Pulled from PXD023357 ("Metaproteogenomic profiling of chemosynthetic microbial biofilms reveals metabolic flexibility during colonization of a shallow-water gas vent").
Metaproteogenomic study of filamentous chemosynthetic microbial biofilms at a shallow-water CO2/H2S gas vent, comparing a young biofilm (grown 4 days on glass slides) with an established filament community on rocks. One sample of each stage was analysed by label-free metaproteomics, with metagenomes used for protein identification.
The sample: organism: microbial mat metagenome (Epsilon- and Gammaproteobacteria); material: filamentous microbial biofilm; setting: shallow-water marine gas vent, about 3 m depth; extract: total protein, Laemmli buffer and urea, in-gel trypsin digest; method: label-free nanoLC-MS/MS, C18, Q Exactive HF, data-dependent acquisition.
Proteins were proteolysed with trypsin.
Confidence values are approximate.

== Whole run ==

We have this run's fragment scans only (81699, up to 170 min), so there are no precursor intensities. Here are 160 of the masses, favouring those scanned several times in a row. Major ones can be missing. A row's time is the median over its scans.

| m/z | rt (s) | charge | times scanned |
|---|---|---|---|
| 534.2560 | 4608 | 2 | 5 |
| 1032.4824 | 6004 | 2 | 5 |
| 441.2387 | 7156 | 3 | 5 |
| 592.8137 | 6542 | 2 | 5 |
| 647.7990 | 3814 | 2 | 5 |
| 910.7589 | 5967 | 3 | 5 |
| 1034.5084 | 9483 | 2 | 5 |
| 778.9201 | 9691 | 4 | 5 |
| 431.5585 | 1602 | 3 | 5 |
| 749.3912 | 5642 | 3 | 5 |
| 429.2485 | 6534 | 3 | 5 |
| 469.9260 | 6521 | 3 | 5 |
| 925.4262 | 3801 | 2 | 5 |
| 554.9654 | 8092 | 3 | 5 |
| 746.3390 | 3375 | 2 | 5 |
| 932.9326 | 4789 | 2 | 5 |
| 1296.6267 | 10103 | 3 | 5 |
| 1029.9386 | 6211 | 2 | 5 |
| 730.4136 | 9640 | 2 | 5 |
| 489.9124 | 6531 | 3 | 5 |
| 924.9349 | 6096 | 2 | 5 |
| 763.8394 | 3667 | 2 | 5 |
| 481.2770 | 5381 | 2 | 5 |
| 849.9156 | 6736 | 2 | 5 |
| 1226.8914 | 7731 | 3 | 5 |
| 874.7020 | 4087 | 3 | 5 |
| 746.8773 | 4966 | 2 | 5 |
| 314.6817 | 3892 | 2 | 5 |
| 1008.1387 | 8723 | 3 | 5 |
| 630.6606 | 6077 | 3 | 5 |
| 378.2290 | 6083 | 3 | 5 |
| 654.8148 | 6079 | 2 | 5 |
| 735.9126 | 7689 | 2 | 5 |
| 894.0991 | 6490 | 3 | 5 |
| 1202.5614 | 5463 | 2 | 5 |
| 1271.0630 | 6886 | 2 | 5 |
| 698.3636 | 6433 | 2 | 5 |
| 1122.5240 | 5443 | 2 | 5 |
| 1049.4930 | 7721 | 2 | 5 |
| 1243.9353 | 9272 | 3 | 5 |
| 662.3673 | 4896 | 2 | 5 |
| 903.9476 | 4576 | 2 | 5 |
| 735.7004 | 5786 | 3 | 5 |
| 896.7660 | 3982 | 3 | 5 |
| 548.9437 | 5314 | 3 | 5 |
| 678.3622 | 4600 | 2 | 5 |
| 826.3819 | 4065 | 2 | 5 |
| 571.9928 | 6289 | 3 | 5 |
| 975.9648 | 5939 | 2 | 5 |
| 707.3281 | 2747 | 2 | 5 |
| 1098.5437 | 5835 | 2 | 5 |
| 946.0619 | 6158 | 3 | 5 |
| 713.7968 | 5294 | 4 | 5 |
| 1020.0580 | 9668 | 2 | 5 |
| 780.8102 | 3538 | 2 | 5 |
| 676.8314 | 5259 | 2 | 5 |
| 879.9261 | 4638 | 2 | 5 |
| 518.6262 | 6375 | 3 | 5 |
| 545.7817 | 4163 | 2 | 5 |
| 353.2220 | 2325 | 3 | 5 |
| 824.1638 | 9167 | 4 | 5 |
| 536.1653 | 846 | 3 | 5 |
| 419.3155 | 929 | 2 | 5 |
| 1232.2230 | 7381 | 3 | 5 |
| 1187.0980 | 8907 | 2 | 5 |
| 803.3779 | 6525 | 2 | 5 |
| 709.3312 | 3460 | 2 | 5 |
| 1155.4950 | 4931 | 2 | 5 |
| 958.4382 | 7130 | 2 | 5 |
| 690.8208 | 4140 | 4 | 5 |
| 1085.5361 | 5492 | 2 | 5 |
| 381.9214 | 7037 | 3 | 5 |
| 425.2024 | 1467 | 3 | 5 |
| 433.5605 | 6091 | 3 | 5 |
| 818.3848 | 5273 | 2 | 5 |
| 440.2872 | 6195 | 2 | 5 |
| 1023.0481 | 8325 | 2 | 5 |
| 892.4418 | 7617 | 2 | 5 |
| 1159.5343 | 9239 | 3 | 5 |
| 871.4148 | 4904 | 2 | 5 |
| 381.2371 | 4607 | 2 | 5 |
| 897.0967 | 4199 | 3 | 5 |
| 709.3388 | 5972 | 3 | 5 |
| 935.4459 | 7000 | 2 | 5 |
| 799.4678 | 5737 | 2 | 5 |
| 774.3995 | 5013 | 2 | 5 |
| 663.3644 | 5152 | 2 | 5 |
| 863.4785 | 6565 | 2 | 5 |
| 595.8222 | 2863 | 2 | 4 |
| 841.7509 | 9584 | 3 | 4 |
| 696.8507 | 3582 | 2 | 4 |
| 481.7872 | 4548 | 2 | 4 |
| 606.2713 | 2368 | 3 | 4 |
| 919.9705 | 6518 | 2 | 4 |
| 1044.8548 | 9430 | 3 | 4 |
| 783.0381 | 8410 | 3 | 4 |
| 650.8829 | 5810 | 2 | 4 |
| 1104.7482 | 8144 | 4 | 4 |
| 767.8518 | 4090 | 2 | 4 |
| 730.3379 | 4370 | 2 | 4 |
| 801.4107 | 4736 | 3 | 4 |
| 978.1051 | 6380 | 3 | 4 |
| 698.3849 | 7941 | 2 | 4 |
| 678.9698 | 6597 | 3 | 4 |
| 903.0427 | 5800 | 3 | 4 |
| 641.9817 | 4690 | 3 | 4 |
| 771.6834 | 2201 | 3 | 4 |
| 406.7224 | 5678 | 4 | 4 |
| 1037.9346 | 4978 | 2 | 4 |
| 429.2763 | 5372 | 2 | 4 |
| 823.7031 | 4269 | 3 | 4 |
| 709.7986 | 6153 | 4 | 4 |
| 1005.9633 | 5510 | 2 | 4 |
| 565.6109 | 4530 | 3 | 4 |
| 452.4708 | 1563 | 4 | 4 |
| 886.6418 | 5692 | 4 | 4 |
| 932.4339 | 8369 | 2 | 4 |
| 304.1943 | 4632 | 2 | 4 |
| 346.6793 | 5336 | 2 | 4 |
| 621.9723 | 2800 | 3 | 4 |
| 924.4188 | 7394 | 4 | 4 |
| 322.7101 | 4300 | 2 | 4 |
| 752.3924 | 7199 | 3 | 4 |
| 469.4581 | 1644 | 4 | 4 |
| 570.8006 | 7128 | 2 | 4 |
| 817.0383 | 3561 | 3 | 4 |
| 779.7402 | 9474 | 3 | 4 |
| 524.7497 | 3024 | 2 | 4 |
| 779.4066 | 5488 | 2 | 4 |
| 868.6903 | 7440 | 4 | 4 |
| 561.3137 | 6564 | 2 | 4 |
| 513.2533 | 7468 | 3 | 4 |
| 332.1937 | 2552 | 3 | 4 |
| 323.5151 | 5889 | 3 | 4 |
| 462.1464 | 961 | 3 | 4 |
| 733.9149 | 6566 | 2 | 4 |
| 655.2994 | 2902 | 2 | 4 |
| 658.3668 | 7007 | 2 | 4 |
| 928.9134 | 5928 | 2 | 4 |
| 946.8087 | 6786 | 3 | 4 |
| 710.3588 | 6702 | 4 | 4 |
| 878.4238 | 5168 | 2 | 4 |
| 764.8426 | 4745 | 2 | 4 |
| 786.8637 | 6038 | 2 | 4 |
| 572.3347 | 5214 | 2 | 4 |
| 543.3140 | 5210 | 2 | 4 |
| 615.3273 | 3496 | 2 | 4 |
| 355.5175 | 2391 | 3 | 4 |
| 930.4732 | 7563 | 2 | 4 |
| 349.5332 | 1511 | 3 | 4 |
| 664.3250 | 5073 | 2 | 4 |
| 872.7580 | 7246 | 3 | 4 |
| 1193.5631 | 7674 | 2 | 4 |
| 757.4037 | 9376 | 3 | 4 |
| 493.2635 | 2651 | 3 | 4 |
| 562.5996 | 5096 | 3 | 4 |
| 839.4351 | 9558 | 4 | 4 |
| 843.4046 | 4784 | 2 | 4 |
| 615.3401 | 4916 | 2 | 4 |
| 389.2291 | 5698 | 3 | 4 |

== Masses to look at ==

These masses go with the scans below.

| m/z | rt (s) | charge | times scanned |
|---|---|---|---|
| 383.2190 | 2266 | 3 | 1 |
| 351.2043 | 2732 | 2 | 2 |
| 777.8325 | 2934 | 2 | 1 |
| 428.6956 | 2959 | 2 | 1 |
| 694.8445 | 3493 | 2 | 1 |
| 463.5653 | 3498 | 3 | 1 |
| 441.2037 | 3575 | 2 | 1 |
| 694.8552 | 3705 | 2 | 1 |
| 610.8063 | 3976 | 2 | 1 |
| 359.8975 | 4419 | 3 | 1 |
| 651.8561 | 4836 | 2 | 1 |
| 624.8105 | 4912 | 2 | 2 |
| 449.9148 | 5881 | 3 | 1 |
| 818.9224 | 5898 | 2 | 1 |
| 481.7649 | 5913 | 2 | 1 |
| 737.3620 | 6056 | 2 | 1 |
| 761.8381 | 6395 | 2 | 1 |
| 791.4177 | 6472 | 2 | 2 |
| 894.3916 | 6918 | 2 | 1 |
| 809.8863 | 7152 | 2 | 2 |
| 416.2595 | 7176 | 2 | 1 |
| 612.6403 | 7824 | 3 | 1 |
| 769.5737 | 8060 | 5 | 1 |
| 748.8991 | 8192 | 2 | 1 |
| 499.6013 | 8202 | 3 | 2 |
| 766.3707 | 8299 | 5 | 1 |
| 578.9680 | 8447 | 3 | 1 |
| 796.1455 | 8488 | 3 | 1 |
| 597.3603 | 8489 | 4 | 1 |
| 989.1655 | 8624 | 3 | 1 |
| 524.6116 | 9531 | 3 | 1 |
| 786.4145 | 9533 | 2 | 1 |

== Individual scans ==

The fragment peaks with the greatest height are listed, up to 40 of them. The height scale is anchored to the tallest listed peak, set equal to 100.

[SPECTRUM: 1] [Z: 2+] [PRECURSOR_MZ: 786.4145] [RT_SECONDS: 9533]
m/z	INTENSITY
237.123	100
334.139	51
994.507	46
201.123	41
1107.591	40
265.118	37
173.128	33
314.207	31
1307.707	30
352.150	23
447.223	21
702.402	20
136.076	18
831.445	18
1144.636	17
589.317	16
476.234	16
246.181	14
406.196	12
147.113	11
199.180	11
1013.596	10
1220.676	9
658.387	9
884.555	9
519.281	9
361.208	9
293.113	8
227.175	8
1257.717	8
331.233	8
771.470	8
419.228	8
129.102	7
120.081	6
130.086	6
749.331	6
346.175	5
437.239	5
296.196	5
Peak labels: [(129.102, "y1-18"), (130.086, "y1-17"), (136.076, "imm Y"), (147.113, "y1"), (199.180, "internal-II-28"), (227.175, "internal-II"), (237.123, "a2"), (246.181, "y2"), (265.118, "b2"), (293.113, "internal-YE"), (334.139, "b3-18"), (352.150, "b3"), (361.208, "y3"), (406.196, "internal-IYE"), (447.223, "b4-18"), (476.234, "y4"), (519.281, "internal-IIYE"), (589.317, "y5"), (702.402, "y6"), (831.445, "y7"), (994.507, "y8"), (1107.591, "y9"), (1220.676, "y10"), (1307.707, "y11")]
Suggested sequence: TYSIIYELLDDVK, probability 99%
Further peaks fit a co-eluting peptide: TVIIMELINNVALK, charge 2, m/z 785.97; its peaks: b2 201.123, b3 314.207, y3 331.233, y6 658.387, y7 771.470, y8 884.555, y9 1013.596, y10 1144.636, y11 1257.717

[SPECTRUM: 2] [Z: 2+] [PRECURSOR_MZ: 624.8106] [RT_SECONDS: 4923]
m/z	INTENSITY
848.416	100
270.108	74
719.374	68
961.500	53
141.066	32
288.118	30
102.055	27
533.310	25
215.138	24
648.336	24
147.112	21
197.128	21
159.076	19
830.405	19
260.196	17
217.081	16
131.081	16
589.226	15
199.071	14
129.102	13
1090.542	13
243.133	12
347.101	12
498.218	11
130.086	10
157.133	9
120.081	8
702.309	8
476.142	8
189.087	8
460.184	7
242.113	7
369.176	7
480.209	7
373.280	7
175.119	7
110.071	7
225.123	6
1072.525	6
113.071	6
Peak labels: -
Suggested sequence: no reliable match

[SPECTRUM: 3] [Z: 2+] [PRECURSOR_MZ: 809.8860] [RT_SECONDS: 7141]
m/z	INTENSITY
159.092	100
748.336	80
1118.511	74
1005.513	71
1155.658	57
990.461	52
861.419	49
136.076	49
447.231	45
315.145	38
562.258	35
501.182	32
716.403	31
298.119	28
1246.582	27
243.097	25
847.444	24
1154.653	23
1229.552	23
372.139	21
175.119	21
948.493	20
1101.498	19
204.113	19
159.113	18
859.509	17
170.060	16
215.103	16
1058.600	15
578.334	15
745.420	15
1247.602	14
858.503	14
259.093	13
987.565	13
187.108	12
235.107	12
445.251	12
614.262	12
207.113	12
Peak labels: [(159.092, "imm W"), (159.113, "a2"), (175.119, "y1"), (187.108, "b2"), (315.145, "internal-WQ"), (447.231, "y4"), (562.258, "y5"), (748.336, "y6"), (861.419, "y7"), (990.461, "y8"), (1101.498, "y9-17"), (1118.511, "y9"), (1229.552, "y10-17"), (1246.582, "y10")]
Suggested sequence: SVWQQEIWDSNAR, probability 99%

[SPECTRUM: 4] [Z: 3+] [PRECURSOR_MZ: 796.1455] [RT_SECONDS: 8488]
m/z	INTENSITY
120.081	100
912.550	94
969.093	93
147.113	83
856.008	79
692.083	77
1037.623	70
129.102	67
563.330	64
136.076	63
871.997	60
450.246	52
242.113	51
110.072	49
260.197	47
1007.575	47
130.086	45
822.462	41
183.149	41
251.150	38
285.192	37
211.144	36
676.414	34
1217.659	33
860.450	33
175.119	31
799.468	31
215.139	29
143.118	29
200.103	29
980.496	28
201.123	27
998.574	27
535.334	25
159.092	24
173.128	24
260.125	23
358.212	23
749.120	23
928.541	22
Peak labels: [(110.072, "imm H"), (129.102, "y1-18"), (130.086, "y1-17"), (147.113, "y1"), (200.103, "b3"), (215.139, "internal-IT"), (251.150, "internal-IH"), (260.197, "y2"), (450.246, "b5"), (535.334, "a6"), (563.330, "b6"), (676.414, "b7"), (799.468, "y15^2"), (822.462, "b16^2"), (856.008, "y16^2"), (871.997, "b17^2"), (912.550, "y17^2"), (928.541, "b18^2"), (969.093, "y18^2"), (998.574, "b20-18^2"), (1007.575, "b20^2"), (1037.623, "y19^2")]
Suggested sequence: AAGIHLILATQRPSVDVITGLIK, probability 50%; alternatively AAGLHLILATQRPSVDVITGLIK, probability 50%
The sequence fits with Ile and with Leu.

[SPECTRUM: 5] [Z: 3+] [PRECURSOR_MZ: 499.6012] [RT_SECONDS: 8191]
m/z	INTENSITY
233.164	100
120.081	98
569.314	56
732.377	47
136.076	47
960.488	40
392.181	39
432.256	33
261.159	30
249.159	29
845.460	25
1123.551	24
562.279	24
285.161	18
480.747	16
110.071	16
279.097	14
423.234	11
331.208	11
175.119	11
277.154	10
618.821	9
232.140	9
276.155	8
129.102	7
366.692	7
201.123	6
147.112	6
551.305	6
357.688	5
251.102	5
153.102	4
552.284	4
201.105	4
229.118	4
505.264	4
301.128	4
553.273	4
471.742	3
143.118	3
Peak labels: [(110.071, "imm H"), (120.081, "imm F"), (136.076, "imm Y"), (175.119, "y1"), (201.123, "internal-TV"), (229.118, "internal-DL"), (232.140, "y2"), (233.164, "a2"), (249.159, "internal-LY-28"), (251.102, "internal-YD-28"), (261.159, "b2"), (276.155, "y5-18^2"), (277.154, "internal-LY"), (279.097, "internal-YD"), (285.161, "y5^2"), (301.128, "internal-YH"), (331.208, "y3"), (357.688, "y6-18^2"), (366.692, "y6^2"), (392.181, "internal-LYD"), (423.234, "y7^2"), (432.256, "y4"), (471.742, "y8-18^2"), (480.747, "y8^2"), (505.264, "internal-LYDL"), (551.305, "y5-18"), (552.284, "y5-17"), (553.273, "y9-18^2"), (562.279, "y9^2"), (569.314, "y5"), (618.821, "y10^2"), (732.377, "y6"), (845.460, "y7"), (960.488, "y8"), (1123.551, "y9")]
Suggested sequence: LFLYDLYHTVGR, probability 99%

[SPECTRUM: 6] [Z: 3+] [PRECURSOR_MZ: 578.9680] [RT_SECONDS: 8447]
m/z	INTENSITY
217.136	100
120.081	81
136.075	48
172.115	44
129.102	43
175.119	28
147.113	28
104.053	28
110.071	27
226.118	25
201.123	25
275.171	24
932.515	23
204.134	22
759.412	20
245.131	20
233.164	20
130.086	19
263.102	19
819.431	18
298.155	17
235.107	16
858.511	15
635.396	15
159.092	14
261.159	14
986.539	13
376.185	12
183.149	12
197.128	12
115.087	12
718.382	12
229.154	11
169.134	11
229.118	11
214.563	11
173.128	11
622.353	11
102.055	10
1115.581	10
Peak labels: [(102.055, "imm E"), (104.053, "imm M"), (110.071, "imm H"), (120.081, "imm F"), (129.102, "y1-18"), (130.086, "y1-17"), (136.075, "imm Y"), (147.113, "y1"), (201.123, "internal-DI-28"), (204.134, "y2"), (217.136, "a2"), (229.118, "internal-DI"), (233.164, "internal-LF-28"), (235.107, "internal-YA"), (245.131, "b2"), (261.159, "internal-LF"), (263.102, "internal-FD"), (275.171, "y3"), (376.185, "internal-LFD"), (622.353, "y6"), (759.412, "y7"), (986.539, "y9"), (1115.581, "y10")]
Suggested sequence: MLFDIENLHYAIAGK, probability 99%

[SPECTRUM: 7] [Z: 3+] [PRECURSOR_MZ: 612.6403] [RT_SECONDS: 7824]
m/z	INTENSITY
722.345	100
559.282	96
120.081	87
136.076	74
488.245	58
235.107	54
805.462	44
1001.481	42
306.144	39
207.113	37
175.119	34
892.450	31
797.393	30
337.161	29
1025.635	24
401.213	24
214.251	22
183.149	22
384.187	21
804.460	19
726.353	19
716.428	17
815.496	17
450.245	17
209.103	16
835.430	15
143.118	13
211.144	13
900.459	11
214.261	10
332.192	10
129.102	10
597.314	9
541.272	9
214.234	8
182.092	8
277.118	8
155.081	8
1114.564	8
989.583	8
Peak labels: [(120.081, "imm F"), (136.076, "imm Y"), (175.119, "y1"), (207.113, "internal-YA-28"), (209.103, "b2"), (235.107, "internal-YA"), (277.118, "internal-FE"), (337.161, "b3"), (384.187, "y3-17"), (401.213, "y3"), (450.245, "b4"), (488.245, "y4"), (541.272, "y5-18"), (559.282, "y5"), (597.314, "b5"), (722.345, "y6"), (726.353, "b6"), (797.393, "b7"), (835.430, "y7"), (892.450, "y8"), (1001.481, "b9"), (1114.564, "b10")]
Suggested sequence: AHQIFEAFGLYASPER, probability 99%

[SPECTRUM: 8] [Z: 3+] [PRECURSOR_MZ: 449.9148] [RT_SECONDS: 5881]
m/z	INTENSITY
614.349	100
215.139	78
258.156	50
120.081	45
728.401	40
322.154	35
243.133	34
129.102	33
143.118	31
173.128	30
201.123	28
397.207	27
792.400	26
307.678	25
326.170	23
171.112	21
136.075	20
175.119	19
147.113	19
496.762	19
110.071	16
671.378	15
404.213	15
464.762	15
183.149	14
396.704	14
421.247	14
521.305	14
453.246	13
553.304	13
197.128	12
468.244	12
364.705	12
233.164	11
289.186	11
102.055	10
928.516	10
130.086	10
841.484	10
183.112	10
Peak labels: [(102.055, "imm E"), (175.119, "y1"), (215.139, "a2"), (243.133, "b2"), (258.156, "y2-64"), (322.154, "y2"), (364.705, "y7-64^2"), (396.704, "y7^2"), (421.247, "y8-64^2"), (453.246, "y8^2"), (464.762, "y9-64^2"), (496.762, "y9^2"), (521.305, "y10-64^2"), (553.304, "y10^2"), (671.378, "y6-64"), (728.401, "y7-64"), (792.400, "y7"), (841.484, "y8-64"), (928.516, "y9-64")]
Suggested sequence: LELSLGGIKDM[+15.9949]R, probability 99%

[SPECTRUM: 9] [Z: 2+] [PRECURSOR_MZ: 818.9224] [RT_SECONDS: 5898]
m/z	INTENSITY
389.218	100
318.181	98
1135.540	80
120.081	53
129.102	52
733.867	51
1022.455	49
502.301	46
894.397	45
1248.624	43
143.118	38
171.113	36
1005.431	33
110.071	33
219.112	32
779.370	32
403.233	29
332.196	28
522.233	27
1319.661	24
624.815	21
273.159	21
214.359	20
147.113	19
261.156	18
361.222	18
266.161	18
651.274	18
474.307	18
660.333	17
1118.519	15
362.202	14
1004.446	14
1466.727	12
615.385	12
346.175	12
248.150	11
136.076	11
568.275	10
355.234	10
Peak labels: [(120.081, "imm F"), (129.102, "y1-18"), (143.118, "a2"), (147.113, "y1"), (171.113, "b2"), (219.112, "internal-FA"), (261.156, "y2"), (318.181, "b3"), (332.196, "internal-FAL"), (355.234, "internal-LLQ"), (361.222, "a4"), (362.202, "y3"), (389.218, "b4"), (474.307, "a5"), (502.301, "b5"), (522.233, "y4"), (568.275, "y9^2"), (615.385, "b6"), (624.815, "y10^2"), (651.274, "y5"), (660.333, "y11^2"), (733.867, "y12^2"), (779.370, "y6"), (894.397, "y7"), (1004.446, "y8-18"), (1005.431, "y8-17"), (1022.455, "y8"), (1118.519, "y9-17"), (1135.540, "y9"), (1248.624, "y10"), (1319.661, "y11"), (1466.727, "y12")]
Suggested sequence: AVFALLQDKEC[+57.0215]TNK, probability 99%

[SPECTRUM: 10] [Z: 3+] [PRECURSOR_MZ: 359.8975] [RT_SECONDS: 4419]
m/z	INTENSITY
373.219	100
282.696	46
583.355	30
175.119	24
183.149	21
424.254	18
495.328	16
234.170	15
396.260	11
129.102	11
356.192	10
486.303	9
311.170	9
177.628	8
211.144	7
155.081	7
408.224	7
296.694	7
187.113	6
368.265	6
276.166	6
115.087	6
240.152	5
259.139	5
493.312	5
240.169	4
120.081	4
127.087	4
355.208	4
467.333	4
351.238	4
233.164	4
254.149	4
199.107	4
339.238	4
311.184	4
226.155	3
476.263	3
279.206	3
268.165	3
Peak labels: [(127.087, "internal-GP-28"), (155.081, "internal-GP"), (175.119, "y1"), (187.113, "y3^2"), (199.107, "internal-PT"), (211.144, "b2-17"), (259.139, "y2-17"), (268.165, "b3-17"), (276.166, "y2"), (296.694, "b6^2"), (355.208, "y3-18"), (356.192, "y3-17"), (373.219, "y3"), (396.260, "internal-KGPI"), (467.333, "a5"), (486.303, "y4"), (495.328, "b5"), (583.355, "y5")]
Suggested sequence: VKGPIPLPTR, probability 99%

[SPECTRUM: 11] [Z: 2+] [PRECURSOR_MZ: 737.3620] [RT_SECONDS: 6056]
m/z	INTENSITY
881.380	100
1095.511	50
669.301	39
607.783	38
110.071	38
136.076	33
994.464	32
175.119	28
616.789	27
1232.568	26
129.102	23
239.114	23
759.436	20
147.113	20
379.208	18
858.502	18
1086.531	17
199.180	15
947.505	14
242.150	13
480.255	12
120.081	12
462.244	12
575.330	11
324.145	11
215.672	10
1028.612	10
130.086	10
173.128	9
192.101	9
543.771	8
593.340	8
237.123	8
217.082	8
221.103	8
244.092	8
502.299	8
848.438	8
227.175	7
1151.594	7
Peak labels: [(110.071, "imm H"), (120.081, "imm F"), (175.119, "y1"), (217.082, "internal-TD"), (221.103, "internal-HT-18"), (239.114, "internal-HT"), (242.150, "b2"), (379.208, "b3"), (462.244, "b4-18"), (480.255, "b4"), (575.330, "b5-18"), (593.340, "b5"), (607.783, "y10-18^2"), (616.789, "y10^2"), (669.301, "y5"), (881.380, "y7"), (994.464, "y8"), (1095.511, "y9"), (1232.568, "y10")]
Suggested sequence: LQHTLPDFMTDR, probability 99%

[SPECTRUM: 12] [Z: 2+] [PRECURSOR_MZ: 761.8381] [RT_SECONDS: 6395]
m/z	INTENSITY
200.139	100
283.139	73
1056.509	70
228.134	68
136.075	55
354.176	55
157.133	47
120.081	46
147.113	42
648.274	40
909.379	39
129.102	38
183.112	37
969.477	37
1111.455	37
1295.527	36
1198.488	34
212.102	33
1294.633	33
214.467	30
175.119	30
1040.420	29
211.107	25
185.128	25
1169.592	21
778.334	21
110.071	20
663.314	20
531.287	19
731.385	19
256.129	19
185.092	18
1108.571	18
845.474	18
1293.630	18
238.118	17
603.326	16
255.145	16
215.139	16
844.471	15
Peak labels: [(129.102, "y1-18"), (147.113, "y1"), (200.139, "a2"), (211.107, "b2-17"), (228.134, "b2"), (238.118, "internal-PSA-18"), (256.129, "internal-PSA"), (648.274, "y11^2"), (663.314, "y5"), (778.334, "y6"), (909.379, "y7"), (1040.420, "y8"), (1111.455, "y9"), (1198.488, "y10")]
Suggested sequence: LNPSAMMDEMQQK, probability 99%

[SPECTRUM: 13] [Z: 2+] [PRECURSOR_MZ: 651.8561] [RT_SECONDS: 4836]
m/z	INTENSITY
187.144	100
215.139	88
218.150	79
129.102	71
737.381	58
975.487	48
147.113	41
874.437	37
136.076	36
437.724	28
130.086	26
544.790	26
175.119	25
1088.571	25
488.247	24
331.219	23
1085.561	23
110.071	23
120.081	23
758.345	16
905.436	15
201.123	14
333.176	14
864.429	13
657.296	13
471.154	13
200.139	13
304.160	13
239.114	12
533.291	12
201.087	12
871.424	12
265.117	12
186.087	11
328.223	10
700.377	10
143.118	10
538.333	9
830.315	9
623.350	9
Peak labels: [(110.071, "imm H"), (120.081, "imm F"), (129.102, "y1-18"), (130.086, "y1-17"), (147.113, "y1"), (187.144, "a2"), (200.139, "y2-18"), (201.123, "y2-17"), (215.139, "b2"), (218.150, "y2"), (239.114, "internal-TH"), (328.223, "b3"), (333.176, "y3"), (437.724, "y8^2"), (488.247, "y9^2"), (533.291, "y5"), (544.790, "y10^2"), (623.350, "b6"), (737.381, "y7"), (874.437, "y8"), (975.487, "y9"), (1085.561, "b10"), (1088.571, "y10")]
Suggested sequence: TLITHGFTVDAK, probability 99%

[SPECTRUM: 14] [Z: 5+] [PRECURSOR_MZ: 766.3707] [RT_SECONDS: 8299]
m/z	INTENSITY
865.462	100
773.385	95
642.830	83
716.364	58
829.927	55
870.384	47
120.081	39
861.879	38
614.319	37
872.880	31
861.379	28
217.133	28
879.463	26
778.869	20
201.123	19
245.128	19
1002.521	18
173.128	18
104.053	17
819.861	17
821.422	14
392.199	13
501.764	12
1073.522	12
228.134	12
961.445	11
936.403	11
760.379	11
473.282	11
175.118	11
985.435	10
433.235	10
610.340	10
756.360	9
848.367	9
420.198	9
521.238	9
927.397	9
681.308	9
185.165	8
Peak labels: [(104.053, "imm M"), (120.081, "imm F"), (173.128, "a2"), (175.118, "y1"), (201.123, "b2"), (217.133, "internal-PF-28"), (228.134, "internal-NL"), (245.128, "internal-PF"), (392.199, "internal-PFF"), (420.198, "internal-GPQH"), (433.235, "y8^2"), (473.282, "y4"), (501.764, "y9^2"), (521.238, "internal-PFFE"), (610.340, "y5"), (614.319, "y11^2"), (642.830, "y12^2"), (716.364, "y13^2"), (773.385, "y14^2"), (821.422, "y15-17^2"), (829.927, "y15^2"), (865.462, "y8"), (879.463, "y16^2"), (961.445, "b16-18^2"), (1002.521, "y9")]
Suggested sequence: LSPFFENLNFERDDNTMVINFGPQHPSAHGQLR, probability 90%

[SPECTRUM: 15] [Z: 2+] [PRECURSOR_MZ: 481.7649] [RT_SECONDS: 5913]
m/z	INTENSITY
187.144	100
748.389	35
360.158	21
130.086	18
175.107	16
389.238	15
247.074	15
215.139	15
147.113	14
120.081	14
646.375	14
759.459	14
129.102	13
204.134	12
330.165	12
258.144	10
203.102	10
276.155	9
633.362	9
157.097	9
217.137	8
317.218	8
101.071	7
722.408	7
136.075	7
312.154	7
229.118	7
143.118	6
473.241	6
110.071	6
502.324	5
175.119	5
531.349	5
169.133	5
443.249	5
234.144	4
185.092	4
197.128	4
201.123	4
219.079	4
Peak labels: [(129.102, "y1-18"), (130.086, "y1-17"), (147.113, "y1"), (187.144, "a2"), (197.128, "b2-18"), (201.123, "internal-LD-28"), (215.139, "b2"), (219.079, "internal-DM-28"), (229.118, "internal-LD"), (247.074, "internal-DM"), (258.144, "y2-18"), (276.155, "y2"), (312.154, "b3-18"), (330.165, "b3"), (360.158, "internal-LDM"), (389.238, "y3"), (473.241, "internal-LDMI"), (502.324, "y4"), (633.362, "y5"), (748.389, "y6")]
Suggested sequence: TLDMILEK, probability 99%

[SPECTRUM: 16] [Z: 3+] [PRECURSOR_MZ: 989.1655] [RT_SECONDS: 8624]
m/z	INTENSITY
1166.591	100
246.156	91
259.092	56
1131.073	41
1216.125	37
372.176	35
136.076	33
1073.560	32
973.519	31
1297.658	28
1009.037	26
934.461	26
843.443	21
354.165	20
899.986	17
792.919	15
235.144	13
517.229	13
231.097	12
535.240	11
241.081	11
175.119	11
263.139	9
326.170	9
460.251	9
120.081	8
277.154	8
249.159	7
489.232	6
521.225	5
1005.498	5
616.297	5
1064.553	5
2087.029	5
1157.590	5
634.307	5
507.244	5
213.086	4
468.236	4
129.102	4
Peak labels: -
Suggested sequence: no reliable match

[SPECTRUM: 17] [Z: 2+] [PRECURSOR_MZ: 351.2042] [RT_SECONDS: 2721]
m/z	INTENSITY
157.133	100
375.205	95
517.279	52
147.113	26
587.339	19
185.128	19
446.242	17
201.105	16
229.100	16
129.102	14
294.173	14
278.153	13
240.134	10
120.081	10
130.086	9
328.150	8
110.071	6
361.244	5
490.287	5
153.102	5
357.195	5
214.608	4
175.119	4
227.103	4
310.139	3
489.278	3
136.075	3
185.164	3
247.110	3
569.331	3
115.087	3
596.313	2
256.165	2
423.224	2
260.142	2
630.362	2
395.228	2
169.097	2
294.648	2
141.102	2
Peak labels: [(129.102, "y1-18"), (130.086, "y1-17"), (141.102, "internal-AP-28"), (147.113, "y1"), (157.133, "a2"), (169.097, "internal-AP"), (185.128, "b2"), (201.105, "internal-PM-28"), (229.100, "internal-PM"), (240.134, "internal-AAP"), (256.165, "b3"), (260.142, "y2-18"), (278.153, "y2"), (357.195, "y3-18"), (375.205, "y3"), (446.242, "y4"), (517.279, "y5"), (630.362, "y6")]
Suggested sequence: AIAAPMK, probability 99%

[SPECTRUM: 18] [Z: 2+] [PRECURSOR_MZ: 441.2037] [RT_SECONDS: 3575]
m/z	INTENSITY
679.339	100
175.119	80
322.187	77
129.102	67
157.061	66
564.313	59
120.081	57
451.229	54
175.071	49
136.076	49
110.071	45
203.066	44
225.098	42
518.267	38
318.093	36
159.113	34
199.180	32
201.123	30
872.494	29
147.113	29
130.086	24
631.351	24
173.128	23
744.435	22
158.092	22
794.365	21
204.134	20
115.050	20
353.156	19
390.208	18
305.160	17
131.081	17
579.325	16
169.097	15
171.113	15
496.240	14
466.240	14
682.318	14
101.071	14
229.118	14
Peak labels: [(120.081, "imm F"), (158.092, "y1-17"), (175.071, "a2"), (175.119, "y1"), (201.123, "internal-DL-28"), (203.066, "b2"), (229.118, "internal-DL"), (305.160, "y2-17"), (318.093, "b3"), (322.187, "y2"), (451.229, "y3"), (564.313, "y4"), (679.339, "y5"), (794.365, "y6")]
Suggested sequence: SDDLEFR, probability 95%

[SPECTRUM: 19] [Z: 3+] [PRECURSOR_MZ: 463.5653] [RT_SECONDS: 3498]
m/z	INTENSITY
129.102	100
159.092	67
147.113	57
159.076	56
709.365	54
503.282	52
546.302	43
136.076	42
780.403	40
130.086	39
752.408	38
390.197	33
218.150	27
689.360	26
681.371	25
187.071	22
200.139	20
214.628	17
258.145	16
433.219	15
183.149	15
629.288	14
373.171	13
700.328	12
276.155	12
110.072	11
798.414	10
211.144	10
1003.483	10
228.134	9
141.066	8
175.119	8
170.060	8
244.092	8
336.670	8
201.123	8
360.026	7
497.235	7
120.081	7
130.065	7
Peak labels: [(129.102, "y1-18"), (130.086, "y1-17"), (147.113, "y1"), (159.076, "a2"), (159.092, "imm W"), (187.071, "b2"), (200.139, "internal-AK"), (228.134, "internal-LN"), (244.092, "internal-T[+27.9949]N"), (258.145, "y2-18"), (276.155, "y2"), (336.670, "y5-17^2"), (373.171, "y3-17"), (390.197, "y3"), (497.235, "b5-18"), (503.282, "y4"), (629.288, "b6"), (689.360, "y5"), (700.328, "b7"), (1003.483, "y8")]
Suggested sequence: DAAKT[+27.9949]NAWLNEK, probability 90%

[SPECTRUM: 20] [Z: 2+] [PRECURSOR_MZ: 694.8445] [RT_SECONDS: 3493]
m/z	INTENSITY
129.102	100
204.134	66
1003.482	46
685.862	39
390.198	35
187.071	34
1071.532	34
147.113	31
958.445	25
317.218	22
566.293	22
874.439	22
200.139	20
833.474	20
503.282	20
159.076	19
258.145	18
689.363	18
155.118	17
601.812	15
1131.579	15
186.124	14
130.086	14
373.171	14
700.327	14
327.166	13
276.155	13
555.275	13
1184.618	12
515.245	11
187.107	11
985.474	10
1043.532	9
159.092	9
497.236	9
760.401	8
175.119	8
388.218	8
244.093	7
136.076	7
The same neutral mass as scan 19, at another charge and at about the same time. Shared peaks include that scan's b2, b7, y1, y2, y3, y4, y5 and y8.
Peak labels: [(129.102, "y1-18"), (130.086, "y1-17"), (147.113, "y1"), (159.076, "a2"), (159.092, "imm W"), (187.071, "b2"), (200.139, "internal-AK"), (244.093, "internal-T[+27.9949]N"), (258.145, "y2-18"), (276.155, "y2"), (373.171, "y3-17"), (390.198, "y3"), (497.236, "b5-18"), (503.282, "y4"), (515.245, "b5"), (566.293, "y9^2"), (601.812, "y10^2"), (689.363, "y5"), (700.327, "b7"), (760.401, "y6"), (874.439, "y7"), (985.474, "y8-18"), (1003.482, "y8"), (1131.579, "y9")]
Suggested sequence: DAAKT[+27.9949]NAWLNEK, probability 90%

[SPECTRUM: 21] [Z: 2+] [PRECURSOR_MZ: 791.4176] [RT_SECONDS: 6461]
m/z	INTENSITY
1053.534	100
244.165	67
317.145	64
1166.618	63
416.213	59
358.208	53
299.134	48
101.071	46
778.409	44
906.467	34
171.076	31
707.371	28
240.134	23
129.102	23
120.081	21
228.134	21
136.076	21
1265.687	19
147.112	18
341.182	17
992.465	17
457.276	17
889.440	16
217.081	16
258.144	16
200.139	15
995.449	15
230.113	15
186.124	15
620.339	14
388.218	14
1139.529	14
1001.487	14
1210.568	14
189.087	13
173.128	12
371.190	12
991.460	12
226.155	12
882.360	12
Peak labels: [(101.071, "imm Q"), (120.081, "imm F"), (129.102, "y1-18"), (136.076, "imm Y"), (147.112, "y1"), (171.076, "b2-18"), (189.087, "b2"), (200.139, "internal-QV-28"), (226.155, "y2-18"), (228.134, "internal-QV"), (230.113, "internal-TQ"), (244.165, "y2"), (299.134, "b3-18"), (317.145, "b3"), (341.182, "y3-17"), (358.208, "y3"), (388.218, "a4"), (416.213, "b4"), (457.276, "y4"), (620.339, "y5"), (707.371, "y6"), (778.409, "y7"), (889.440, "y8-17"), (906.467, "y8"), (1053.534, "y9"), (1166.618, "y10"), (1265.687, "y11")]
Suggested sequence: STQVLFQASYVNPK, probability 99%

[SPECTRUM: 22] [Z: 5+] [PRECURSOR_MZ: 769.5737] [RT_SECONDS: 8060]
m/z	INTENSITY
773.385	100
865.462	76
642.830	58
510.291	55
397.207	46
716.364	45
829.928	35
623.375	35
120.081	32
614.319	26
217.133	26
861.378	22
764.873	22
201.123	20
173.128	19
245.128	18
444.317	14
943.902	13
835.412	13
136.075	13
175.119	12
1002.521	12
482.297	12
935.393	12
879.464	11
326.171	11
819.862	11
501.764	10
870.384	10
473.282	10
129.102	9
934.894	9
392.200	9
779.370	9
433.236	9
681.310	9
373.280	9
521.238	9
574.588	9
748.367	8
Against scan 14, this peptide measures about 16.01 Da heavier. Recurring here: that scan's y9, y9^2, y11^2, y12^2, y13^2, y14^2, y15^2 and y16^2.
Peak labels: [(120.081, "imm F"), (173.128, "a2"), (175.119, "y1"), (201.123, "b2"), (217.133, "internal-PF-28"), (245.128, "internal-PF"), (433.236, "y8^2"), (473.282, "y4"), (501.764, "y9^2"), (521.238, "internal-PFFE"), (614.319, "y11^2"), (642.830, "y12^2"), (716.364, "y13^2"), (748.367, "internal-PFFENL"), (764.873, "y14-17^2"), (773.385, "y14^2"), (829.928, "y15^2"), (865.462, "y8"), (879.464, "y16^2"), (1002.521, "y9")]
Suggested sequence: LSPFFENLNFERDDNTM[+15.9949]VINFGPQHPSAHGQLR, probability 90%

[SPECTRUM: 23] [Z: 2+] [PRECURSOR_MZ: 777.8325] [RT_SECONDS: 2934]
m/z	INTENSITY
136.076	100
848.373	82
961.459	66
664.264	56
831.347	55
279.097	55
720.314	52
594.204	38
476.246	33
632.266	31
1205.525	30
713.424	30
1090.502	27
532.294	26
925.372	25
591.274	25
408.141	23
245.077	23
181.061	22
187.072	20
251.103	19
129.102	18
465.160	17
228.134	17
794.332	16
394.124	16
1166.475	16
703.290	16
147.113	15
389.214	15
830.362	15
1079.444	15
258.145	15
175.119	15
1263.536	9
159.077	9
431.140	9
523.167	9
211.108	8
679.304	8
Compared with scan 12, the neutral mass is about 31.99 Da heavier. Recurring here: scan 12's b2 and y1. Shifted by that mass, divided by the ion's charge: scan 12's y11^2 to 664.264.
Peak labels: [(129.102, "y1-18"), (147.113, "y1"), (211.108, "b2-17"), (228.134, "b2"), (258.145, "y2-17"), (632.266, "y11-64^2"), (664.264, "y11^2"), (679.304, "y5"), (794.332, "y6"), (925.372, "y7"), (1079.444, "y9-64"), (1166.475, "y10-64"), (1263.536, "y11-64")]
Suggested sequence: LNPSAM[+15.9949]MDEM[+15.9949]QQK, probability 90%

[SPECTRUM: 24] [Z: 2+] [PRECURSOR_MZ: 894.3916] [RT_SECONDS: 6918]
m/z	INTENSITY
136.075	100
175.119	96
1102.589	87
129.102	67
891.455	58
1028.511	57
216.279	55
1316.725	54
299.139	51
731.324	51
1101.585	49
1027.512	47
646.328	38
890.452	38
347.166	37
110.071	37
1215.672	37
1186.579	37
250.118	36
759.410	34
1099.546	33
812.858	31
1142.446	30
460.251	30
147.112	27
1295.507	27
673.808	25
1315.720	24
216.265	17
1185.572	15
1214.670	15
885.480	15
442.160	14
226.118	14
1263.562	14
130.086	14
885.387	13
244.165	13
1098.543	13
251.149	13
Peak labels: [(110.071, "imm H"), (136.075, "imm Y"), (175.119, "y1"), (299.139, "a2"), (347.166, "y3"), (442.160, "b3"), (460.251, "y4"), (646.328, "y5"), (759.410, "y6"), (890.452, "y7"), (891.455, "y7 isotope"), (1027.512, "y8"), (1028.511, "y8 isotope"), (1098.543, "y9"), (1099.546, "y9 isotope"), (1185.572, "y10"), (1186.579, "y10 isotope")]
Suggested sequence: YYDC[+57.0215]SAHMLWIGDR picked at isotope +1, probability 99%

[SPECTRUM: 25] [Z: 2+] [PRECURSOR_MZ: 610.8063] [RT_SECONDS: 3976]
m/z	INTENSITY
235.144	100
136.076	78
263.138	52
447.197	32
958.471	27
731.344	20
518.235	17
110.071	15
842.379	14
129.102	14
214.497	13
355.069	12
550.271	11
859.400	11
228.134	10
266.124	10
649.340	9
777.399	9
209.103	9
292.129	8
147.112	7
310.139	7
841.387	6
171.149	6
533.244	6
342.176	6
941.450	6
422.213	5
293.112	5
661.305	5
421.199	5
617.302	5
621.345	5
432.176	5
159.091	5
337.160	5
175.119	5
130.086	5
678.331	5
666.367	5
Peak labels: [(110.071, "imm H"), (136.076, "imm Y"), (209.103, "internal-AH"), (228.134, "internal-VQ"), (235.144, "a2"), (263.138, "b2"), (292.129, "y3-18"), (310.139, "y3"), (342.176, "internal-VQN"), (422.213, "internal-NVAH"), (447.197, "y4"), (518.235, "y5"), (617.302, "y6"), (731.344, "y7"), (842.379, "y8-17"), (859.400, "y8"), (941.450, "y9-17"), (958.471, "y9")]
Suggested sequence: YVVQNVAHAYG, probability 99%

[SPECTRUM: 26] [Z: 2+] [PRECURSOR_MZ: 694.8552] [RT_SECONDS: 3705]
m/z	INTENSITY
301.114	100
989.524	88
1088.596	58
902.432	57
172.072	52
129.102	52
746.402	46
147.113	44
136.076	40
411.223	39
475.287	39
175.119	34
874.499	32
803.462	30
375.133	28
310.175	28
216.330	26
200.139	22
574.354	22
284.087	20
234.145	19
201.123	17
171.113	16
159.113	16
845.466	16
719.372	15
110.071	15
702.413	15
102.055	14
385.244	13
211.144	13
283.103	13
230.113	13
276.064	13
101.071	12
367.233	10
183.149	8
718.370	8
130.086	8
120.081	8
Peak labels: [(101.071, "imm Q"), (102.055, "imm E"), (129.102, "y1-18"), (130.086, "y1-17"), (147.113, "y1"), (172.072, "b2"), (201.123, "internal-LS"), (230.113, "internal-TQ"), (234.145, "y2"), (283.103, "b3-18"), (284.087, "b3-17"), (301.114, "b3"), (475.287, "y5"), (574.354, "y6"), (702.413, "y7"), (803.462, "y8"), (874.499, "y9"), (989.524, "y10"), (1088.596, "y11")]
Suggested sequence: NGEVDATQVGALSK, probability 99%

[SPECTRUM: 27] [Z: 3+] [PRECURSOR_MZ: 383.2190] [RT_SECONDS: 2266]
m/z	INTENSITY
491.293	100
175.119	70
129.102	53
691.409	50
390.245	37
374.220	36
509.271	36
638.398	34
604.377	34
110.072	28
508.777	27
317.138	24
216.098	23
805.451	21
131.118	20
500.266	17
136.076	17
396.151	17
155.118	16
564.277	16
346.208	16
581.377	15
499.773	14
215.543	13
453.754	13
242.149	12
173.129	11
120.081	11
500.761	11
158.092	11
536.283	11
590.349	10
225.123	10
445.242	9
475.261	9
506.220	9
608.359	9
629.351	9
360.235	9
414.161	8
Peak labels: [(158.092, "y1-17"), (175.119, "y1"), (216.098, "internal-TN"), (225.123, "b2-17"), (242.149, "b2"), (346.208, "y6^2"), (390.245, "y3"), (445.242, "y8-17^2"), (453.754, "y8^2"), (491.293, "y4"), (508.777, "y9-18^2"), (509.271, "y9-17^2"), (604.377, "y5"), (691.409, "y6"), (805.451, "y7")]
Suggested sequence: IQTNSLTSKR, probability 99%

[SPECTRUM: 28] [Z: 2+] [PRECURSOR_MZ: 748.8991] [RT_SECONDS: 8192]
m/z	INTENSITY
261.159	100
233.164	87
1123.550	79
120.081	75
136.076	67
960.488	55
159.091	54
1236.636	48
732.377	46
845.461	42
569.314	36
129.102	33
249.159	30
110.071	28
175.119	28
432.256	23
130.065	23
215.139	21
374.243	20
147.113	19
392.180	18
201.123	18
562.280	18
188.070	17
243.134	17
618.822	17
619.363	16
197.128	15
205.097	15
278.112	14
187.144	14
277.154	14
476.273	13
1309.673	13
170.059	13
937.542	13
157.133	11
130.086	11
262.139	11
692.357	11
Same neutral mass as scan 5, in a different charge state and at about the same time. Shared peaks include that scan's y4, y5, y6, y7, y8, y9, y9^2 and y10^2.
Peak labels: [(110.071, "imm H"), (120.081, "imm F"), (136.076, "imm Y"), (175.119, "y1"), (201.123, "internal-TV"), (233.164, "a2"), (249.159, "internal-LY-28"), (261.159, "b2"), (277.154, "internal-LY"), (374.243, "b3"), (392.180, "internal-LYD"), (432.256, "y4"), (562.280, "y9^2"), (569.314, "y5"), (618.822, "y10^2"), (692.357, "y11^2"), (732.377, "y6"), (845.461, "y7"), (960.488, "y8"), (1123.550, "y9"), (1236.636, "y10")]
Suggested sequence: LFLYDLYHTVGR, probability 99%

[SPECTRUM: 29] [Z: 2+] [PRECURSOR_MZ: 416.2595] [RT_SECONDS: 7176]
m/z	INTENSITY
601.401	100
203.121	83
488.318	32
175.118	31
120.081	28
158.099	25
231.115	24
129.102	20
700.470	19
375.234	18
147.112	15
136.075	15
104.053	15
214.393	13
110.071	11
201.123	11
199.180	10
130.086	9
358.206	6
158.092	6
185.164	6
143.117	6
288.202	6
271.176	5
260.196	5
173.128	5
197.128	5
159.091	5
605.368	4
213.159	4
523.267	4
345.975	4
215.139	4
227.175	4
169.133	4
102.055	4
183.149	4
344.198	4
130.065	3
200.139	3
Peak labels: [(104.053, "imm M"), (158.092, "y1-17"), (173.128, "internal-LS-28"), (175.118, "y1"), (185.164, "internal-VL-28"), (199.180, "internal-LL-28"), (201.123, "internal-LS"), (203.121, "a2"), (213.159, "internal-VL"), (227.175, "internal-LL"), (231.115, "b2"), (271.176, "y2-17"), (288.202, "y2"), (344.198, "b3"), (358.206, "y3-17"), (375.234, "y3"), (488.318, "y4"), (601.401, "y5"), (700.470, "y6")]
Suggested sequence: MVLLSLR, probability 45%; alternatively MVIISIR, probability 45%
The sequence fits with Ile and with Leu.

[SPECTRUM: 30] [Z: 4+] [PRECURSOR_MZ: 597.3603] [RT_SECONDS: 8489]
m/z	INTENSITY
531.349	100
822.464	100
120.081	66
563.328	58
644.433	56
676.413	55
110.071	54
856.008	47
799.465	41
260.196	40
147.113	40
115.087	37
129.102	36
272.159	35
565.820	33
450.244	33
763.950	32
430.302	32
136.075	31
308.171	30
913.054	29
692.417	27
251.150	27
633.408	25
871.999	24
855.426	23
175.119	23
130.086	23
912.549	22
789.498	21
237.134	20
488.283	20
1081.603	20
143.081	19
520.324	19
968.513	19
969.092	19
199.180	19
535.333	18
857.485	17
Peak labels: [(110.071, "imm H"), (115.087, "a2"), (129.102, "y1-18"), (130.086, "y1-17"), (143.081, "b2"), (147.113, "y1"), (251.150, "internal-IH"), (260.196, "y2"), (272.159, "internal-ITG"), (308.171, "internal-GIH"), (430.302, "y4"), (450.244, "b5"), (531.349, "y5"), (535.333, "a6"), (563.328, "b6"), (644.433, "y6"), (676.413, "b7"), (763.950, "y14^2"), (789.498, "b8"), (799.465, "y15^2"), (822.464, "b16^2"), (856.008, "y16^2"), (871.999, "b17^2"), (912.549, "y17^2"), (913.054, "y17^2 isotope"), (969.092, "y18^2")]
Suggested sequence: AAGIHLILATQRPSVDVITGLIK, probability 50%; alternatively AAGLHLILATQRPSVDVITGLIK, probability 50%
The sequence fits with Ile and with Leu.

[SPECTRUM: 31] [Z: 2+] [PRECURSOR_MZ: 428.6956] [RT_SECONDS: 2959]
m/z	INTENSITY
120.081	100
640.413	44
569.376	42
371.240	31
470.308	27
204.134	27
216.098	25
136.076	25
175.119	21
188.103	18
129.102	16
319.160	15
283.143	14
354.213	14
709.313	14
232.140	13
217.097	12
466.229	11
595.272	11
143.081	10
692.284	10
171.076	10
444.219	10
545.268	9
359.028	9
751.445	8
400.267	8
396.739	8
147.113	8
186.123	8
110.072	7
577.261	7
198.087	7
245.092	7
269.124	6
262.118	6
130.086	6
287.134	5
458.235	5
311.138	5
Peak labels: [(120.081, "imm F"), (129.102, "y1-18"), (130.086, "y1-17"), (147.113, "y1"), (186.123, "y2-18"), (204.134, "y2"), (245.092, "b2-17"), (262.118, "b2"), (319.160, "y3"), (466.229, "y4"), (577.261, "y5-18"), (595.272, "y5"), (692.284, "y6-17"), (709.313, "y6")]
Suggested sequence: FNEFDGK, probability 98%

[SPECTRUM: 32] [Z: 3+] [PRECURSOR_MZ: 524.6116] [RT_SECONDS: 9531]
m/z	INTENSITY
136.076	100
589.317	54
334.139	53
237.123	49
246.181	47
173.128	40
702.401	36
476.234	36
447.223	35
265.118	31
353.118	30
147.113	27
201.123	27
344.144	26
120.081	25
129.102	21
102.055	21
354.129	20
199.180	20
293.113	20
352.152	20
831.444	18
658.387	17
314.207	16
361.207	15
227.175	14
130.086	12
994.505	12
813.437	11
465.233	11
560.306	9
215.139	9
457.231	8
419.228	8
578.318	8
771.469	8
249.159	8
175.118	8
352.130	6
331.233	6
Same neutral mass as scan 1, at another charge and at about the same time. The peaks in common include that scan's y1, y2, y3, y4, y5, y6, y7 and y8.
Peak labels: [(102.055, "imm E"), (129.102, "y1-18"), (130.086, "y1-17"), (136.076, "imm Y"), (147.113, "y1"), (199.180, "internal-II-28"), (227.175, "internal-II"), (237.123, "a2"), (246.181, "y2"), (265.118, "b2"), (293.113, "internal-YE"), (334.139, "b3-18"), (344.144, "internal-LDD"), (352.152, "b3"), (361.207, "y3"), (447.223, "b4-18"), (457.231, "internal-LLDD"), (465.233, "b4"), (476.234, "y4"), (560.306, "b5-18"), (578.318, "b5"), (589.317, "y5"), (702.401, "y6"), (813.437, "y7-18"), (831.444, "y7"), (994.505, "y8")]
Suggested sequence: TYSIIYELLDDVK, probability 99%
Further peaks fit a co-eluting peptide: TVIIMELINNVALK, charge 3, m/z 524.31; its peaks: b2 201.123, b3 314.207, y3 331.233, y6 658.387, y7 771.469

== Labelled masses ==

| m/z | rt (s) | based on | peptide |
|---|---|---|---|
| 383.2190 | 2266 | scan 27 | IQTNSLTSKR |
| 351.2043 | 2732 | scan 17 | AIAAPMK |
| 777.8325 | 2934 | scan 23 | LNPSAM[+15.9949]MDEM[+15.9949]QQK |
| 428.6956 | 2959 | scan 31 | FNEFDGK |
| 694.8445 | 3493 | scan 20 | DAAKT[+27.9949]NAWLNEK |
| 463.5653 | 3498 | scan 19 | DAAKT[+27.9949]NAWLNEK |
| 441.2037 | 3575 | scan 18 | SDDLEFR |
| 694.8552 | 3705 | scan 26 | NGEVDATQVGALSK |
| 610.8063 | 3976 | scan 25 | YVVQNVAHAYG |
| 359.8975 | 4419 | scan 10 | VKGPIPLPTR |
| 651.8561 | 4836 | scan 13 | TLITHGFTVDAK |
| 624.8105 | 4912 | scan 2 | unlabelled |
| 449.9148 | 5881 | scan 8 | LELSLGGIKDM[+15.9949]R |
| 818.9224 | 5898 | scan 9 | AVFALLQDKEC[+57.0215]TNK |
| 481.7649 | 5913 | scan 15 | TLDMILEK |
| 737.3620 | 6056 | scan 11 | LQHTLPDFMTDR |
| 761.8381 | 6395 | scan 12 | LNPSAMMDEMQQK |
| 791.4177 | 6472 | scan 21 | STQVLFQASYVNPK |
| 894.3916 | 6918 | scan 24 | YYDC[+57.0215]SAHMLWIGDR picked at isotope +1 |
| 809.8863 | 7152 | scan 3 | SVWQQEIWDSNAR |
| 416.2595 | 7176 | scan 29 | MVLLSLR (I or L uncertain) |
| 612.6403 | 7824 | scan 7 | AHQIFEAFGLYASPER |
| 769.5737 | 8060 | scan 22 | LSPFFENLNFERDDNTM[+15.9949]VINFGPQHPSAHGQLR |
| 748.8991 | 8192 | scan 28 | LFLYDLYHTVGR |
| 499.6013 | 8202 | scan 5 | LFLYDLYHTVGR |
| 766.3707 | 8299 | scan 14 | LSPFFENLNFERDDNTMVINFGPQHPSAHGQLR |
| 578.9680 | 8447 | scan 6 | MLFDIENLHYAIAGK |
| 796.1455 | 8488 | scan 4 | AAGIHLILATQRPSVDVITGLIK (I or L uncertain) |
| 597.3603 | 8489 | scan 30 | AAGIHLILATQRPSVDVITGLIK (I or L uncertain) |
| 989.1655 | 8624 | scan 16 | unlabelled |
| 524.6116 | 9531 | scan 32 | TYSIIYELLDDVK |
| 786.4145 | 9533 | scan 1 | TYSIIYELLDDVK |